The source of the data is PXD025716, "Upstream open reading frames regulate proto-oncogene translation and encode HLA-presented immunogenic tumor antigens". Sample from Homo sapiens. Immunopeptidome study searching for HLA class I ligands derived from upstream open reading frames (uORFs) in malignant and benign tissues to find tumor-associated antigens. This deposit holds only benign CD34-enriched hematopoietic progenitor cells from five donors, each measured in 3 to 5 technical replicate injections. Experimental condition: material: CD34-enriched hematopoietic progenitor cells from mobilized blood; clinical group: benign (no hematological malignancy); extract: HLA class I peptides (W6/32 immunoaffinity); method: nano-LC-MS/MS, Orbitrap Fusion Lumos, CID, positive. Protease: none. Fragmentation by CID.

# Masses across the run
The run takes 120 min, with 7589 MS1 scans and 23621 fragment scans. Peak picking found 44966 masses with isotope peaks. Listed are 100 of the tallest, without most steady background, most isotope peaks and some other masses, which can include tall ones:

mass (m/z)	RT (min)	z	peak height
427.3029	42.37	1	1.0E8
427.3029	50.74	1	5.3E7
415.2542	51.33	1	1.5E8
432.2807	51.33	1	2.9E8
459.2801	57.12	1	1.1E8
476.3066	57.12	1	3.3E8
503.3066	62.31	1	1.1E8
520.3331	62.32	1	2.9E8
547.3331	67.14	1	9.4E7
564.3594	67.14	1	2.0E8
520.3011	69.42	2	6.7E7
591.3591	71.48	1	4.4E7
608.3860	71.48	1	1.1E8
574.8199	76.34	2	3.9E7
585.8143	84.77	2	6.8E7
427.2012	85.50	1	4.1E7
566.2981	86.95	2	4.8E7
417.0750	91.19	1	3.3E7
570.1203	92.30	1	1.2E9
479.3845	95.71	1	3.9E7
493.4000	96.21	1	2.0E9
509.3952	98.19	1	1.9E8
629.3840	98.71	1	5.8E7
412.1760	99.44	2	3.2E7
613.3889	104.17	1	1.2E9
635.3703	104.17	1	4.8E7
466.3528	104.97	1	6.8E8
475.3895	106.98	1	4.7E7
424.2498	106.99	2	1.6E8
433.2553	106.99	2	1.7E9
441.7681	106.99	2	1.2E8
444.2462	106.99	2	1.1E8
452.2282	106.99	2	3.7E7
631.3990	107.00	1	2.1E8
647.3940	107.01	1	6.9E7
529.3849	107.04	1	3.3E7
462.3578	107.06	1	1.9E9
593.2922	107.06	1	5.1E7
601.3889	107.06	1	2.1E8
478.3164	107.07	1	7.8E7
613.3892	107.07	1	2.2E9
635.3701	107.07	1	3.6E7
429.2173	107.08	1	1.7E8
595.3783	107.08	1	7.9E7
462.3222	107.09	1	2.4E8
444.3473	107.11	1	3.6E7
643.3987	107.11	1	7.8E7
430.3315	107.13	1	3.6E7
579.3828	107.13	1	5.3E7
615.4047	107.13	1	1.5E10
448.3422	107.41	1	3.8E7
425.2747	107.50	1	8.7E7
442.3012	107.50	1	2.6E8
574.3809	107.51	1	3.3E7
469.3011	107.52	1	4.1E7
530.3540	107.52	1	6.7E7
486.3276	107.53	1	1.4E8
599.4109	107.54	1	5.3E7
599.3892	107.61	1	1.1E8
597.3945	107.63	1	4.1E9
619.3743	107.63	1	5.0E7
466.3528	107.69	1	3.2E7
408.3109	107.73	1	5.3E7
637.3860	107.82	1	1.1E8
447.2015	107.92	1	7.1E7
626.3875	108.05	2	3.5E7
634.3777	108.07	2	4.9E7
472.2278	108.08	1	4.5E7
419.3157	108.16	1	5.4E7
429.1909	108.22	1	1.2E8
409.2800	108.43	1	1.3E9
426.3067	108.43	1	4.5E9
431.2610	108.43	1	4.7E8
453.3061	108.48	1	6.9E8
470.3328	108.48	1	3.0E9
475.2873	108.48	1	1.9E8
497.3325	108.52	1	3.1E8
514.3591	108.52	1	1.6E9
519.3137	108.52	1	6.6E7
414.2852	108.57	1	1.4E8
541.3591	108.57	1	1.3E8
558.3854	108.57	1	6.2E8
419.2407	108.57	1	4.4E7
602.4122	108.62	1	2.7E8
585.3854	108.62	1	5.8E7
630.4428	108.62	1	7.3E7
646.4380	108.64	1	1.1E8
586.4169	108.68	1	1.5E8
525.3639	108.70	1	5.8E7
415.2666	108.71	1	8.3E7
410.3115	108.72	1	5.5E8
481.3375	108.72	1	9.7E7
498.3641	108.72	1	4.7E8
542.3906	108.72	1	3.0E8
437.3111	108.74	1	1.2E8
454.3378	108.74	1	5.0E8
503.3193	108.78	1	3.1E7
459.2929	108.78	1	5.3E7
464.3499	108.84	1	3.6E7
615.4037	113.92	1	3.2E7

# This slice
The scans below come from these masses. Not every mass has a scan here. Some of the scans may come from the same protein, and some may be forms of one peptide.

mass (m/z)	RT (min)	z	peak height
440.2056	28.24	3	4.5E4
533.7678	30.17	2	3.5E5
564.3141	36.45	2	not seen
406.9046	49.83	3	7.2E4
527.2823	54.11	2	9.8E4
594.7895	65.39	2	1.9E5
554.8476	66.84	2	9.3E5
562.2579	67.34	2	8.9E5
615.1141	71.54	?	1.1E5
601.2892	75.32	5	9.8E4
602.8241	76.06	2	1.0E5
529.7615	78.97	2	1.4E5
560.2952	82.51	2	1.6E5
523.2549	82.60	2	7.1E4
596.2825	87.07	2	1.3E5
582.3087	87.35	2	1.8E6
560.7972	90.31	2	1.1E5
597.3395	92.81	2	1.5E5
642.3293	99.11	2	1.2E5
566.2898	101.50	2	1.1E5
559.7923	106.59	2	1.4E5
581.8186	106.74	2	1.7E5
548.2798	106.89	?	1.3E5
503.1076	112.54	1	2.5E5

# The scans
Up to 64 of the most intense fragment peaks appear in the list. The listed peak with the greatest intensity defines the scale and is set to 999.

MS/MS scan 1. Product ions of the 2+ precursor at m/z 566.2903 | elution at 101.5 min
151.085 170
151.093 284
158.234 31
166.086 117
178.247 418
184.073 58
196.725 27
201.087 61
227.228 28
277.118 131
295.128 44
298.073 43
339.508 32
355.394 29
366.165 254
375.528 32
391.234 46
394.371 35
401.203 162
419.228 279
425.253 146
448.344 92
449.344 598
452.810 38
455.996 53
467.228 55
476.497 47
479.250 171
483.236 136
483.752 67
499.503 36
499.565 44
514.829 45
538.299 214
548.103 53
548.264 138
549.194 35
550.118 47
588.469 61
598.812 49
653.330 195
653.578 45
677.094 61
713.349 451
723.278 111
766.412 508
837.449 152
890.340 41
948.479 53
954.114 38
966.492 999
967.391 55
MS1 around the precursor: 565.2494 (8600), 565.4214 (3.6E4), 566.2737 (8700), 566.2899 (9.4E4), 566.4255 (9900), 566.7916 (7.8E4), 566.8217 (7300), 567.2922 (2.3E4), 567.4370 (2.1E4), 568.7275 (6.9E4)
Interpreted peaks: 166.086 [y1 +F] | 295.128 [y2 +E] | 366.165 [y3 +A] | 479.250 [y4 +I] | 713.349 [y6 +FS] | 419.228 [b4] | 653.330 [b6 +FS] | 766.412 [b7 +I] | 837.449 [b8 +A] | 966.492 [b9 +E] | 277.118 [y2-H2O] | 948.479 [b9-H2O] | 391.234 [a4] | 201.087 [internal-AE] | 401.203 [internal-SIAE] | 467.228 [internal-YGVF]
Best hit: VYGVFSIAEF, 99%
Protein: Receptor expression-enhancing protein 5 (REEP5, Q00765)

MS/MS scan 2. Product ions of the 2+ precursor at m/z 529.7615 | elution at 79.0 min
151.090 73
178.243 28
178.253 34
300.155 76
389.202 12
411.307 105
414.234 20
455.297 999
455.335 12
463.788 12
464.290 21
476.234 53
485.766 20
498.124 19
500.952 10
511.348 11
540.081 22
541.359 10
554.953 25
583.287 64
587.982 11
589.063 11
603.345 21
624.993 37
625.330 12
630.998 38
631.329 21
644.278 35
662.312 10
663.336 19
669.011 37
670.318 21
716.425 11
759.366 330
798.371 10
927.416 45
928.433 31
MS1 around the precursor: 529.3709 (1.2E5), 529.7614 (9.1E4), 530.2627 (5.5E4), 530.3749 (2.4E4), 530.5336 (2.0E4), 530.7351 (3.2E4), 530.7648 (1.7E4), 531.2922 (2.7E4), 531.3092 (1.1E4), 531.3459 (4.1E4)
Interpreted peaks: 389.202 [y3 +QEL] | 476.234 [y4 +S] | 662.312 [y5 +W] | 759.366 [y6 +P] | 300.155 [b3 +GEI] | 583.287 [b5 +PW] | 670.318 [b6 +S] | 798.371 [b7 +Q] | 927.416 [b8 +E]
Best hit: GEIPWSQEL, 99%
Protein: 3-phosphoinositide-dependent protein kinase 1 (PDPK1, O15530)

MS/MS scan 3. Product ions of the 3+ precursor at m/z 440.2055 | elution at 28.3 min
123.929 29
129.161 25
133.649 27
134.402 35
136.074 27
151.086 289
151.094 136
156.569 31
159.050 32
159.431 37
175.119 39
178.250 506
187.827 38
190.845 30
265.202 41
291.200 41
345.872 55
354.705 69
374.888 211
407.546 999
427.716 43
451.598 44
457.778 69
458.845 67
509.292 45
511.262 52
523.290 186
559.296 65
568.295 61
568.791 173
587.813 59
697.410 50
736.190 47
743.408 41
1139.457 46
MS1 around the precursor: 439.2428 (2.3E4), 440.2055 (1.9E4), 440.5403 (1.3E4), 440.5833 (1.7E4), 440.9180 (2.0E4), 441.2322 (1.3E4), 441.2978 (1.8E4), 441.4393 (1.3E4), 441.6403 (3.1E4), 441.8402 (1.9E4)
Interpreted peaks: none made
Best hit: unknown

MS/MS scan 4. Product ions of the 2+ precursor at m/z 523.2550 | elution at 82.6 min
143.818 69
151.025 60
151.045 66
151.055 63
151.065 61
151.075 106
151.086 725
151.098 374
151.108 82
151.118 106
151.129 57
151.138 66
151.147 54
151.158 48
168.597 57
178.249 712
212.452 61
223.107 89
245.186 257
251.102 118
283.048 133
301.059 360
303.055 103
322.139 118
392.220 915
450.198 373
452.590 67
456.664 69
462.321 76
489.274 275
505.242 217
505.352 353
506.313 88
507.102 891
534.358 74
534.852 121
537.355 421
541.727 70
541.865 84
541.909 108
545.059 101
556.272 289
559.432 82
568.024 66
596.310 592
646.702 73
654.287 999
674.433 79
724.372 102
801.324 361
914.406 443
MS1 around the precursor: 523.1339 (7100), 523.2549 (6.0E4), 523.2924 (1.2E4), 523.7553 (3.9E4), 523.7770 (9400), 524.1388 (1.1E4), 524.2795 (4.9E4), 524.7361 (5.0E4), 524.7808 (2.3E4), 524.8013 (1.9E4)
Interpreted peaks: 245.186 [y2 +LL] | 392.220 [y3 +M[+15.9949]] | 596.310 [y5 +GF] | 724.372 [y6 +Q] | 251.102 [b2 +SY] | 322.139 [b3 +A] | 450.198 [b4 +Q] | 654.287 [b6 +GF] | 801.324 [b7 +M[+15.9949]] | 914.406 [b8 +L] | 223.107 [a2]
Best hit: SYAQGFM[+15.9949]LL, 99%
Protein: 6-phosphogluconate dehydrogenase, decarboxylating (PGD, P52209)

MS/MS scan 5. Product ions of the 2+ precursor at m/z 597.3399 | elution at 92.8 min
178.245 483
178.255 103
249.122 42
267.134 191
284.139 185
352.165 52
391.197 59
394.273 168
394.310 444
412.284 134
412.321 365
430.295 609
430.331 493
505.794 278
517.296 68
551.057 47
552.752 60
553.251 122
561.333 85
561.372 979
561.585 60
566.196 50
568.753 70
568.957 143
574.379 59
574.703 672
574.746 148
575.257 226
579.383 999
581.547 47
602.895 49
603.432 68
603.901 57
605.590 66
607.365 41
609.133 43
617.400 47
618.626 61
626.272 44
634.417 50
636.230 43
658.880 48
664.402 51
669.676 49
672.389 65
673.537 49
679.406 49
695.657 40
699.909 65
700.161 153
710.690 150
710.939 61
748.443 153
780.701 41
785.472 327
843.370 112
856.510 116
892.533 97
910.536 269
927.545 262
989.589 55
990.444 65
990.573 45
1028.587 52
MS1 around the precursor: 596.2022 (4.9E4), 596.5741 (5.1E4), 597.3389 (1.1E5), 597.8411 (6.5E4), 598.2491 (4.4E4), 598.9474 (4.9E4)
Interpreted peaks: 267.134 [y2 +TF] | 910.536 [y8] | 284.139 [b2 +PW] | 672.389 [b5 +FKI] | 785.472 [b6 +I] | 856.510 [b7 +A] | 927.545 [b8 +A] | 1028.587 [b9 +T] | 249.122 [y2-H2O] | 391.197 [y4-H2O] | 892.533 [y8-H2O] | 505.794 [b9-H2O++]
Best hit: PWFKIIAATF, 99%
Protein: Isopentenyl-diphosphate Delta-isomerase 1 (IDI1, Q13907)

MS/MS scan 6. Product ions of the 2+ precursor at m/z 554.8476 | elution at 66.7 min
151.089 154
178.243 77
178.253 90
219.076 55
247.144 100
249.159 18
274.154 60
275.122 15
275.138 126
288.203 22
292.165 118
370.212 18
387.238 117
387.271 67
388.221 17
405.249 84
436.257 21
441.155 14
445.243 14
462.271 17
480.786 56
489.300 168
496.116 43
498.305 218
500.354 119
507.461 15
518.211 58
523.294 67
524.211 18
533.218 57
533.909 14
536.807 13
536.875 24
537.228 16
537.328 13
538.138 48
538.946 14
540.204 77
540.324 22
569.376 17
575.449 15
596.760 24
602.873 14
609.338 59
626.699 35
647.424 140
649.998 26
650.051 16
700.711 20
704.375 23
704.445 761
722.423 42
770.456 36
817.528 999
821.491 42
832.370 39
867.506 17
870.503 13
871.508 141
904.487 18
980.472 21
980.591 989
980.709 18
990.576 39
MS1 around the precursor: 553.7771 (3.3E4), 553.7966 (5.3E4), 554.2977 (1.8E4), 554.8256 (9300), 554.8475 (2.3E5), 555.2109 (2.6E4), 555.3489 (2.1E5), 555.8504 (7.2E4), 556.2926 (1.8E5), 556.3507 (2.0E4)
Interpreted peaks: 288.203 [y2 +RL] | 387.271 [y3 +V] | 500.354 [y4 +L] | 647.424 [y5 +F] | 704.445 [y6 +G] | 817.528 [y7 +I] | 980.591 [y8 +Y] | 292.165 [b2 +KY] | 405.249 [b3 +I] | 462.271 [b4 +G] | 609.338 [b5 +F] | 722.423 [b6 +L] | 821.491 [b7 +V] | 489.300 [b8++ +R] | 274.154 [b2-H2O] | 275.138 [b2-NH3] | 387.238 [b3-H2O] | 388.221 [b3-NH3] | 445.243 [b4-NH3] | 480.786 [b8-NH3++]
Best hit: KYIGFLVRL, 99%
Protein: Protein lyl-1 (LYL1, P12980)

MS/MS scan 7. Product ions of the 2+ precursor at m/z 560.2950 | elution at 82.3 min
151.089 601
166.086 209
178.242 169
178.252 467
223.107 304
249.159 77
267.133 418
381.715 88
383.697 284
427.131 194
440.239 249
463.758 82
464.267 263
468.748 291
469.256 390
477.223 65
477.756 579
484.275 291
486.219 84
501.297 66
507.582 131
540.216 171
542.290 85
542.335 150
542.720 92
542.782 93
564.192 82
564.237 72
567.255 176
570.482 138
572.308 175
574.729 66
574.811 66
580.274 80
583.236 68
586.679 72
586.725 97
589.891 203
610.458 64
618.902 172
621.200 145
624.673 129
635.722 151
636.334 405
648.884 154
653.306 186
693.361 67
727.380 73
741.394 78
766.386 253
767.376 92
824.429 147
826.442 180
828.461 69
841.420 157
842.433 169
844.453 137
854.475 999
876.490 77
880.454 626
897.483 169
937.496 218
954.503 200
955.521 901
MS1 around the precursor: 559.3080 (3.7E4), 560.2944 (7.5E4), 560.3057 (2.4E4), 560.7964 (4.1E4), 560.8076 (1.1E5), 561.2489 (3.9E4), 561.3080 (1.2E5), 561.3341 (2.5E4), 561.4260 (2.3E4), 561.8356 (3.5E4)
Interpreted peaks: 166.086 [y1 +F] | 223.107 [y2 +G] | 828.461 [y7] | 897.483 [b7] | 954.503 [b8 +G] | 477.756 [b8++] | 653.306 [b5-H2O] | 766.386 [b6-H2O] | 767.376 [b6-NH3] | 383.697 [b6-H2O++] | 880.454 [b7-NH3] | 440.239 [b7-H2O++] | 468.748 [b8-H2O++]
Best hit: QYLEHILGF, 90%
Protein: Protein FAM200A (FAM200A, Q8TCP9)
Looks chimeric with: IYVHDLLTF, charge 2, m/z 560.81; its peaks: 267.133 [y2] | 741.394 [b6] | 844.453 [y7] | 854.475 [b7] | 955.521 [b8]

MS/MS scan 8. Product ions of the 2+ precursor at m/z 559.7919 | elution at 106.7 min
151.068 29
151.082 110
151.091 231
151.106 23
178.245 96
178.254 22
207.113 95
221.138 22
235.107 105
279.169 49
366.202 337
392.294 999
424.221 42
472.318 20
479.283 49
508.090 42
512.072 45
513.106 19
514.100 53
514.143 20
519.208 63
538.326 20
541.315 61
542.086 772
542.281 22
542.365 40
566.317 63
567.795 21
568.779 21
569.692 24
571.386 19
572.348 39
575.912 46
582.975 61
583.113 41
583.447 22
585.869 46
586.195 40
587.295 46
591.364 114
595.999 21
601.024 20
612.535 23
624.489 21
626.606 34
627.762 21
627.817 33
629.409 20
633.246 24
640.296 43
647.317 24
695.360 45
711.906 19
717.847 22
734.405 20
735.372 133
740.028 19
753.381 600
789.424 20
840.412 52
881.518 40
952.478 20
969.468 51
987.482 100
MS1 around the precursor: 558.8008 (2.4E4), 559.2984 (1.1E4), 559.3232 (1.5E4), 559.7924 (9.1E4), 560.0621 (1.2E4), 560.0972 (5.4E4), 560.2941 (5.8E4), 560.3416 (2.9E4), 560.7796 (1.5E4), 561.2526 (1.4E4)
Interpreted peaks: 279.169 [y2 +FL] | 366.202 [y3 +S] | 479.283 [y4 +I] | 566.317 [y5 +S] | 695.360 [y6 +E] | 424.221 [b3 +FYI] | 640.296 [b5 +ES] | 753.381 [b6 +I] | 840.412 [b7 +S] | 987.482 [b8 +F] | 735.372 [b6-H2O] | 969.468 [b8-H2O]
Best hit: FYIESISFL, 99%
Protein: FERM domain-containing protein 4B (FRMD4B, Q9Y2L6)

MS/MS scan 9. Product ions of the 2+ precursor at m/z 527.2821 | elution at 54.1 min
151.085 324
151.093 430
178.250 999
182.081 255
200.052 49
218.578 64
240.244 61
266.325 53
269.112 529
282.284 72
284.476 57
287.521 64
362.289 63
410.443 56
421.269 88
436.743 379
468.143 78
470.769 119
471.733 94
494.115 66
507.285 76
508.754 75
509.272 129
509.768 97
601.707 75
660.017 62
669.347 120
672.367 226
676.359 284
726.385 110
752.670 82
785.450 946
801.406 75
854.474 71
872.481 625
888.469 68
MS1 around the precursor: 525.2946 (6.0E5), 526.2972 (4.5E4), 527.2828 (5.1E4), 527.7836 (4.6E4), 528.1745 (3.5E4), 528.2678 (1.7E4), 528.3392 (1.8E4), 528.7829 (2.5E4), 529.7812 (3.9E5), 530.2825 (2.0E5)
Interpreted peaks: 182.081 [y1 +Y] | 269.112 [y2 +S] | 669.347 [y6] | 672.367 [b6] | 785.450 [b7 +L] | 872.481 [b8 +S] | 436.743 [b8++] | 854.474 [b8-H2O]
Best hit: REVSSLLSY, 99%
Protein: DNA (cytosine-5)-methyltransferase 3B (DNMT3B, Q9UBC3)

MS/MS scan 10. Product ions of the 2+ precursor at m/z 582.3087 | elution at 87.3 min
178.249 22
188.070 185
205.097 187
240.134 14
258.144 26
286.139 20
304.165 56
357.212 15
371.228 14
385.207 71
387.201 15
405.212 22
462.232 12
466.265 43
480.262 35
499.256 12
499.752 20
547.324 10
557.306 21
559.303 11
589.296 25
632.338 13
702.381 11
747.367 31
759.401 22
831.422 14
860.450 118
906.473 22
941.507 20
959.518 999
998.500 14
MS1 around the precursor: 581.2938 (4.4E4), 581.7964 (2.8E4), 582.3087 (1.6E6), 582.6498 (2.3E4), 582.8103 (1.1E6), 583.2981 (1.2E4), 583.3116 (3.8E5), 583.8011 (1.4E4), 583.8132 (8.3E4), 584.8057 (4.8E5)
Interpreted peaks: 205.097 [y1 +W] | 304.165 [y2 +V] | 589.296 [y5 +GDL] | 702.381 [y6 +I] | 759.401 [y7 +G] | 906.473 [y8 +F] | 258.144 [b2 +KE] | 405.212 [b3 +F] | 462.232 [b4 +G] | 632.338 [b6 +IG] | 747.367 [b7 +D] | 860.450 [b8 +L] | 959.518 [b9 +V] | 480.262 [b9++] | 240.134 [b2-H2O] | 387.201 [b3-H2O] | 557.306 [b5-H2O] | 941.507 [b9-H2O] | 286.139 [internal-IGD] | 385.207 [internal-GDLV]
Best hit: KEFGIGDLVW, 99%
Protein: DNA (cytosine-5)-methyltransferase 3B (DNMT3B, Q9UBC3)

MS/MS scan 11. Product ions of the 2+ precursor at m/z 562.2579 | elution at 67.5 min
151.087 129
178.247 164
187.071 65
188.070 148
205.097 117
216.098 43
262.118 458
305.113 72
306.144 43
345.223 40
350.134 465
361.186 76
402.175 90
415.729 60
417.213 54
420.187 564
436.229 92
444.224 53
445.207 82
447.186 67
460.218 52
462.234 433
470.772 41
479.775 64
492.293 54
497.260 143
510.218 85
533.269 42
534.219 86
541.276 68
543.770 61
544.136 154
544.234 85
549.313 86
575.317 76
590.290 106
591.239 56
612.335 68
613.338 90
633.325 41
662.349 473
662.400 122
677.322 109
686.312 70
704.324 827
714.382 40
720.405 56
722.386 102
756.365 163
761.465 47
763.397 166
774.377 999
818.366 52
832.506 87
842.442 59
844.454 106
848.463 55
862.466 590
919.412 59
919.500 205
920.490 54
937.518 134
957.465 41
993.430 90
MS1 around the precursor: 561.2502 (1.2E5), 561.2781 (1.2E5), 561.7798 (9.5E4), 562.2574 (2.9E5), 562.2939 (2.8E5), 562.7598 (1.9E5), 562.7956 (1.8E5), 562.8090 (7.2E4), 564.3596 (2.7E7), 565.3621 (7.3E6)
Interpreted peaks: 205.097 [y1 +W] | 306.144 [y2 +T] | 420.187 [y3 +N] | 533.269 [y4 +I] | 590.290 [y5 +G] | 677.322 [y6 +S] | 774.377 [y7 +P] | 187.071 [b2 +GE] | 350.134 [b3 +Y] | 447.186 [b4 +P] | 534.219 [b5 +S] | 591.239 [b6 +G] | 704.324 [b7 +I] | 818.366 [b8 +N] | 919.412 [b9 +T] | 402.175 [y3-H2O] | 756.365 [y7-H2O] | 686.312 [b7-H2O] | 216.098 [internal-NT]
Best hit: GEYPSGINTW, 99%
Protein: CCR4-NOT transcription complex subunit 8 (CNOT8, Q9UFF9)

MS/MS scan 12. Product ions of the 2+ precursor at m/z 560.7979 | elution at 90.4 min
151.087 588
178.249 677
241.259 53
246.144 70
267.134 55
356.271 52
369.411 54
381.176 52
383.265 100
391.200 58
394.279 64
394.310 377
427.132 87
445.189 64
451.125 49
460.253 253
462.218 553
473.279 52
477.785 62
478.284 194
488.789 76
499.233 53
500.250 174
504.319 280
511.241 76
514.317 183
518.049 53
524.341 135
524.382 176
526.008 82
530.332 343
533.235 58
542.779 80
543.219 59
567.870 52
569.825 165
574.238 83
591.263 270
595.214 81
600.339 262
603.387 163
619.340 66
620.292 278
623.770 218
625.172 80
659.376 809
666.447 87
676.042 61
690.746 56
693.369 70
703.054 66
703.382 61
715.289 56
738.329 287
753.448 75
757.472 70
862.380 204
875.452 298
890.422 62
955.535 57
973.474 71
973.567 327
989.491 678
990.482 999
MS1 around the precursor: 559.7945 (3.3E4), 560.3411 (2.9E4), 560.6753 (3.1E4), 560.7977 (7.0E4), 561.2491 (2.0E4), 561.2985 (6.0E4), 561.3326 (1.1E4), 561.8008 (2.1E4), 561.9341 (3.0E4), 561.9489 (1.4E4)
Interpreted peaks: 246.144 [y2 +NL] | 462.218 [y4 +DT] | 591.263 [y5 +E] | 738.329 [y6 +F] | 383.265 [b4] | 530.332 [b5 +F] | 659.376 [b6 +E] | 875.452 [b8 +DT] | 989.491 [b9 +N] | 445.189 [y4-NH3] | 574.238 [y5-NH3] | 890.422 [y8-H2O] | 990.482 [y9-NH3]
Best hit: LVGLFEDTNL, 99%
Protein: Histone H3.3 (H3-3A, P84243) (or a close relative)

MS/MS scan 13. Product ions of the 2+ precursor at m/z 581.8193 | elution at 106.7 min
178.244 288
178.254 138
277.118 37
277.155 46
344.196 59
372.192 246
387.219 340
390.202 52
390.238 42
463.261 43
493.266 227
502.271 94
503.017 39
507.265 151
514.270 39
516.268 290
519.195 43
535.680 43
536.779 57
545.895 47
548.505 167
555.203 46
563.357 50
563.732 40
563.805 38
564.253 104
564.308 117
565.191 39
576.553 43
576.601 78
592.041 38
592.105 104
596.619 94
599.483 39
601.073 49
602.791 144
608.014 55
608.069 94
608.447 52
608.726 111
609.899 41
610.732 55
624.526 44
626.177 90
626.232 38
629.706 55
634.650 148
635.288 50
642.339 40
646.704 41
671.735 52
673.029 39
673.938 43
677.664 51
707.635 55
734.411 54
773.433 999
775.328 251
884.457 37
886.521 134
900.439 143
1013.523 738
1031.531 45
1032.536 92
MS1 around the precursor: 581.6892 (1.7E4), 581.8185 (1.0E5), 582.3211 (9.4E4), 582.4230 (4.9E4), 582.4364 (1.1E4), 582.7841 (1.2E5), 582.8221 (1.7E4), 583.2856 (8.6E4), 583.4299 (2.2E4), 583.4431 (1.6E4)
Interpreted peaks: 886.521 [y7] | 277.118 [b2 +EF] | 390.202 [b3 +L] | 773.433 [b6 +LRN] | 387.219 [b6++] | 642.339 [y5-H2O] | 372.192 [b3-H2O]
Best hit: EFLLRNSQR, 25% / something else, 75%
Protein: Ectodysplasin-A receptor-associated adapter protein (EDARADD, Q8WWZ3), if the peptide is right

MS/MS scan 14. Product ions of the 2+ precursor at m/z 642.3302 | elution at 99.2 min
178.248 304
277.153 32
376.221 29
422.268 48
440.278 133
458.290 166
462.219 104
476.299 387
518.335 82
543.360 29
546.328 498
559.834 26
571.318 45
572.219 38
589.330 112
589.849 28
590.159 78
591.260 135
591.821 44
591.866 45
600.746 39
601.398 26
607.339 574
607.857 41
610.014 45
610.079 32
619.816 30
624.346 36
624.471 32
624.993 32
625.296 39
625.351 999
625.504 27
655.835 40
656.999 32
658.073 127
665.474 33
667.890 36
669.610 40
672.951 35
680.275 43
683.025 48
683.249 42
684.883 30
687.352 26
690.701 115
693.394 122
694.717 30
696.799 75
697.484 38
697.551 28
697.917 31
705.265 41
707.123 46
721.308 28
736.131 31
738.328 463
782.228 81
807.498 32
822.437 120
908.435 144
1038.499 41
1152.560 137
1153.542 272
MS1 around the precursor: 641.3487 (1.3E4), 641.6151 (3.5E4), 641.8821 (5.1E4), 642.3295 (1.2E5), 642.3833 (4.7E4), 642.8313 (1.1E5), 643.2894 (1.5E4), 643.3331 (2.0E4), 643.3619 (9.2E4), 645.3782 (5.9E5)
Relative to scan 12, this peptide measures about 163.06 Da heavier. Shared peaks include that scan's y4, y5 and y6. Shifted by that mass: that scan's b4 to 546.328 (b5 here), b5 to 693.394 (b6 here), b6 to 822.437 (b7 here), b9 to 1152.560 (b10 here).
Interpreted peaks: 462.219 [y4] | 591.260 [y5 +E] | 738.328 [y6 +F] | 908.435 [y8 +GL] | 277.153 [b2 +YL] | 376.221 [b3 +V] | 546.328 [b5 +GL] | 693.394 [b6 +F] | 822.437 [b7 +E] | 1152.560 [b10 +DTN] | 721.308 [y6-NH3] | 518.335 [a5]
Best hit: YLVGLFEDTNL, 99%
Protein: Histone H3.3 (H3-3A, P84243) (or a close relative)

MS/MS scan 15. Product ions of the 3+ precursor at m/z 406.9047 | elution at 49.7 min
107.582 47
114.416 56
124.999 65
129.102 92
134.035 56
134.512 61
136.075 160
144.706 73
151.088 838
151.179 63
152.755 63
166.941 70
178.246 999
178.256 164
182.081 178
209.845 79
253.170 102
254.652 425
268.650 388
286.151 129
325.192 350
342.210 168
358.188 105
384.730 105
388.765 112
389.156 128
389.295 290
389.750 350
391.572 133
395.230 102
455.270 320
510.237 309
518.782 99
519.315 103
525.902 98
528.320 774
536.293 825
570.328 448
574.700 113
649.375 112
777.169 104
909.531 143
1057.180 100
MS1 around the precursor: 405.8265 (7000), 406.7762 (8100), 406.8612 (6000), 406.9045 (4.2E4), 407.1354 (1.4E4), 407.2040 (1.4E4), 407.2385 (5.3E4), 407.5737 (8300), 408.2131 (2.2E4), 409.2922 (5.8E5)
Interpreted peaks: 182.081 [y1 +Y] | 570.328 [y4 +FLK] | 342.210 [y5++ +L] | 286.151 [b2 +RE] | 536.293 [b4 +LH] | 268.650 [b4++] | 649.375 [b5 +L] | 325.192 [b5++] | 909.531 [b7 +FL] | 455.270 [b7++] | 519.315 [b8++ +K] | 136.075 [Imm-Y]
Best hit: RELHLFLKY, 99%
Protein: AMP deaminase 3 (AMPD3, Q01432)

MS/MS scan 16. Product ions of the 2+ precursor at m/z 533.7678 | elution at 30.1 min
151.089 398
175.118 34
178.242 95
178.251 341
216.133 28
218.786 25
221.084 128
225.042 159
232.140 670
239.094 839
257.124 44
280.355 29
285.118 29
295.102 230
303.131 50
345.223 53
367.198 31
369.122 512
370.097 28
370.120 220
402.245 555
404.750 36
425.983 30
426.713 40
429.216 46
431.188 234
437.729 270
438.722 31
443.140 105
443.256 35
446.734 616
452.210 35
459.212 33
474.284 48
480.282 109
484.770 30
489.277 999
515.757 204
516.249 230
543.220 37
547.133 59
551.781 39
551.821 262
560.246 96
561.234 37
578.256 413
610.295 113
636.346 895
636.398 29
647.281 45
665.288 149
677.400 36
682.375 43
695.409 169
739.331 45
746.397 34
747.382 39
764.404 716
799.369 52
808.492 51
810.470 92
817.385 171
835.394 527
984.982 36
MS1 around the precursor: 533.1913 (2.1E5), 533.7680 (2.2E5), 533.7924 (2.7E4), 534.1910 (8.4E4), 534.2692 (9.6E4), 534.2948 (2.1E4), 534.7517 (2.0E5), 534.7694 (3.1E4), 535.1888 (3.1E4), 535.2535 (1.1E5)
Interpreted peaks: 175.118 [y1 +R] | 232.140 [y2 +G] | 345.223 [y3 +I] | 402.245 [y4 +G] | 489.277 [y5 +S] | 636.346 [y6 +F] | 764.404 [y7 +Q] | 446.734 [y8++ +Q] | 303.131 [b3 +SSQ] | 431.188 [b4 +Q] | 578.256 [b5 +F] | 665.288 [b6 +S] | 835.394 [b8 +GI] | 746.397 [y7-H2O] | 747.382 [y7-NH3] | 437.729 [y8-H2O++] | 285.118 [b3-H2O] | 560.246 [b5-H2O] | 561.234 [b5-NH3] | 647.281 [b6-H2O] | 817.385 [b8-H2O] | 257.124 [internal-QQ]
Best hit: SSQQFSGIGR, 99%
Protein: Probable ATP-dependent RNA helicase DDX17 (DDX17, Q92841)

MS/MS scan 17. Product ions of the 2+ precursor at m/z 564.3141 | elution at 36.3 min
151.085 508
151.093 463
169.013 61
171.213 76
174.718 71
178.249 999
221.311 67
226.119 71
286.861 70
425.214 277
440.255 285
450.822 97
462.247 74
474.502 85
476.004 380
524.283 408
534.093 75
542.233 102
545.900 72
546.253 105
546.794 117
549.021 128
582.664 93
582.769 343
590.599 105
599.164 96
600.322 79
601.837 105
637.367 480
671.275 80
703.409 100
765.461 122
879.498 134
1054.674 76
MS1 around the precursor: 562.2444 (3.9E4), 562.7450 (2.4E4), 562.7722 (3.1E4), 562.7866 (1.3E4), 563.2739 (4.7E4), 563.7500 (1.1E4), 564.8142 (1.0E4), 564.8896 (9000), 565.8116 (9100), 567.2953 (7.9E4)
Interpreted peaks: 425.214 [y3 +SYR] | 524.283 [y4 +V] | 637.367 [y5 +L] | 765.461 [y6 +K] | 879.498 [y7 +N] | 440.255 [y7++] | 703.409 [b6]
Best hit: TFNKLVSYR, 99%
Protein: DNA (cytosine-5)-methyltransferase 3B (DNMT3B, Q9UBC3)

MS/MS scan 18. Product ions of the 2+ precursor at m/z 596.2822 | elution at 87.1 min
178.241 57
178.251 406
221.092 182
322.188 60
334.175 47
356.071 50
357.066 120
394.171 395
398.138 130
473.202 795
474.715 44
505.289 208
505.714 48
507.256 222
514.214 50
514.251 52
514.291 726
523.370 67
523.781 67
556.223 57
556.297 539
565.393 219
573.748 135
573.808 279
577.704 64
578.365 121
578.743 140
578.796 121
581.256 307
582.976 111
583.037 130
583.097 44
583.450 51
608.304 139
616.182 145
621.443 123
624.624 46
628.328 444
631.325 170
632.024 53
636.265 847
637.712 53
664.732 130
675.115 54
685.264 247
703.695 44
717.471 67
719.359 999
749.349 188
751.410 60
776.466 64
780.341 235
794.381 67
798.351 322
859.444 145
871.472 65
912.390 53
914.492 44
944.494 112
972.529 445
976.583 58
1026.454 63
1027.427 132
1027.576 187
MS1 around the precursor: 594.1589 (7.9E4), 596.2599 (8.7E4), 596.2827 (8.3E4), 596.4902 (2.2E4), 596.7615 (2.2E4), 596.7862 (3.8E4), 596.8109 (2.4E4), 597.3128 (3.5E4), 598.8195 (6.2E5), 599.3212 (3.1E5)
Interpreted peaks: 473.202 [y4] | 636.265 [y5 +Y] | 749.349 [y6 +I] | 556.297 [b5] | 719.359 [b6 +Y]
Best hit: EEAIIYSYGF, 90%
Protein: Serine palmitoyltransferase 1 (SPTLC1, O15269)
Looks chimeric with: SYM[+15.9949]WTINNF, charge 2, m/z 596.26; its peaks: 394.171 [y3] | 398.138 [b3] | 507.256 [y4] | 608.304 [y5] | 685.264 [b5] | 794.381 [y6] | 798.351 [b6] | 912.390 [b7]

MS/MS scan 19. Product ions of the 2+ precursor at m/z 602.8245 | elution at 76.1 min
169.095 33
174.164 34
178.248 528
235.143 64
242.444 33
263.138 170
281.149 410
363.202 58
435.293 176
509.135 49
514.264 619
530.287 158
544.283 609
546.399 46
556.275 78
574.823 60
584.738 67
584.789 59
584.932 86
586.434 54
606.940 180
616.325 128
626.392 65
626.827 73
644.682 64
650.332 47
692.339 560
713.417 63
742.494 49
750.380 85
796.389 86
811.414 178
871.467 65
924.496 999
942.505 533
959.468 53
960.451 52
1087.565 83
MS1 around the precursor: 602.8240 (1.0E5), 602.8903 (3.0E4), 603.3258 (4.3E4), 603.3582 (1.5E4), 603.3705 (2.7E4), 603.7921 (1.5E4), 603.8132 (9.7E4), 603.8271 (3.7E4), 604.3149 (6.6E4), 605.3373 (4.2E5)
Interpreted peaks: 281.149 [y2 +YV] | 871.467 [y6] | 942.505 [y7 +A] | 263.138 [b2 +VY] | 811.414 [b6] | 924.496 [b7 +I] | 1087.565 [b8 +Y] | 544.283 [b8++] | 235.143 [a2] | 363.202 [internal-YAK]
Best hit: VYAKYWIYV, 99%
Protein: Piezo-type mechanosensitive ion channel component 1 (PIEZO1, Q92508)

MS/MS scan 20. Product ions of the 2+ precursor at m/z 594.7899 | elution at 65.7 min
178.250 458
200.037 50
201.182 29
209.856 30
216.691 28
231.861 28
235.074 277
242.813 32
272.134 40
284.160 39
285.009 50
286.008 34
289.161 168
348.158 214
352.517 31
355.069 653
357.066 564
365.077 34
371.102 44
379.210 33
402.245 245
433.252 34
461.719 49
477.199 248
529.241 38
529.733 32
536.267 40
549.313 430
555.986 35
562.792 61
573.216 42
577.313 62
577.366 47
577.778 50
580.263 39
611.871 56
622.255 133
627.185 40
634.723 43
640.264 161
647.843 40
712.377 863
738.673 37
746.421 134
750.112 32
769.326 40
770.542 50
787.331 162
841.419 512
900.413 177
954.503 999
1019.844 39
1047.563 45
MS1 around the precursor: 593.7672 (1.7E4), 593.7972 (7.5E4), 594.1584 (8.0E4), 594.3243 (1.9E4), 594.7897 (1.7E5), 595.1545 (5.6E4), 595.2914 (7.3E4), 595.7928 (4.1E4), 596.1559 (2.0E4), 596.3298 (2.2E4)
Interpreted peaks: 289.161 [y2 +NR] | 402.245 [y3 +I] | 549.313 [y4 +F] | 712.377 [y5 +Y] | 841.419 [y6 +E] | 954.503 [y7 +L] | 235.074 [b2 +SM[+15.9949]] | 348.158 [b3 +L] | 477.199 [b4 +E] | 640.264 [b5 +Y] | 787.331 [b6 +F] | 900.413 [b7 +I] | 272.134 [y2-NH3] | 284.160 [b3-CH4SO] | 622.255 [b5-H2O] | 769.326 [b6-H2O] | 562.792 [parent-CH4SO++]
Best hit: SM[+15.9949]LEYFINR, 99%
Protein: Fatty acyl-CoA reductase 2 (FAR2, Q96K12)

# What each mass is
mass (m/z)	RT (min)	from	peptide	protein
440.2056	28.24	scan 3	unknown	-
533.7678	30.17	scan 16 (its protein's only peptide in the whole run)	SSQQFSGIGR	DDX17 (rests on one peptide)
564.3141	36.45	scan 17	TFNKLVSYR	DNMT3B
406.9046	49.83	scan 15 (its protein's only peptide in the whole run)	RELHLFLKY	AMPD3 (rests on one peptide)
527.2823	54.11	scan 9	REVSSLLSY	DNMT3B
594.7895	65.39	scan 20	SM[+15.9949]LEYFINR	FAR2
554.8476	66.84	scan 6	KYIGFLVRL	LYL1
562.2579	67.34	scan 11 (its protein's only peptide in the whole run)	GEYPSGINTW	CNOT8 (rests on one peptide)
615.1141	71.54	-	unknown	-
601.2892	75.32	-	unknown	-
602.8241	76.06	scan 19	VYAKYWIYV	PIEZO1
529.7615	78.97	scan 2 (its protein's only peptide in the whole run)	GEIPWSQEL	PDPK1 (rests on one peptide)
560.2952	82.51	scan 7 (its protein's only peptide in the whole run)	QYLEHILGF	FAM200A (rests on one peptide)
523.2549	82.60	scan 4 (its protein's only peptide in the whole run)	SYAQGFM[+15.9949]LL	PGD (rests on one peptide)
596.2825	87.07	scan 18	EEAIIYSYGF	SPTLC1
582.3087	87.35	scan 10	KEFGIGDLVW	DNMT3B
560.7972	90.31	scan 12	LVGLFEDTNL	H3-3A (or a close relative)
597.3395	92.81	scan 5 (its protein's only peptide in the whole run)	PWFKIIAATF	IDI1 (rests on one peptide)
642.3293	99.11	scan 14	YLVGLFEDTNL	H3-3A (or a close relative)
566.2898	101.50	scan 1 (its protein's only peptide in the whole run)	VYGVFSIAEF	REEP5 (rests on one peptide)
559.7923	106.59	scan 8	FYIESISFL	FRMD4B
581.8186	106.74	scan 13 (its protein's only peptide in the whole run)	EFLLRNSQR (only a guess)	EDARADD, if the peptide is right (rests on one peptide)
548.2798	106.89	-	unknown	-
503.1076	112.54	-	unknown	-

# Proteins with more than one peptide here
- Scans 9, 10 and 17: 3 peptides of DNA (cytosine-5)-methyltransferase 3B (DNMT3B, Q9UBC3). These scans cover residues 58-66, 221-230 and 291-299 of its 853 residues.
- Scans 12 and 14: 2 peptides of Histone H3.3 (H3-3A, P84243). These scans cover residues 100-110 of its 136 residues. Each could also come from a close relative.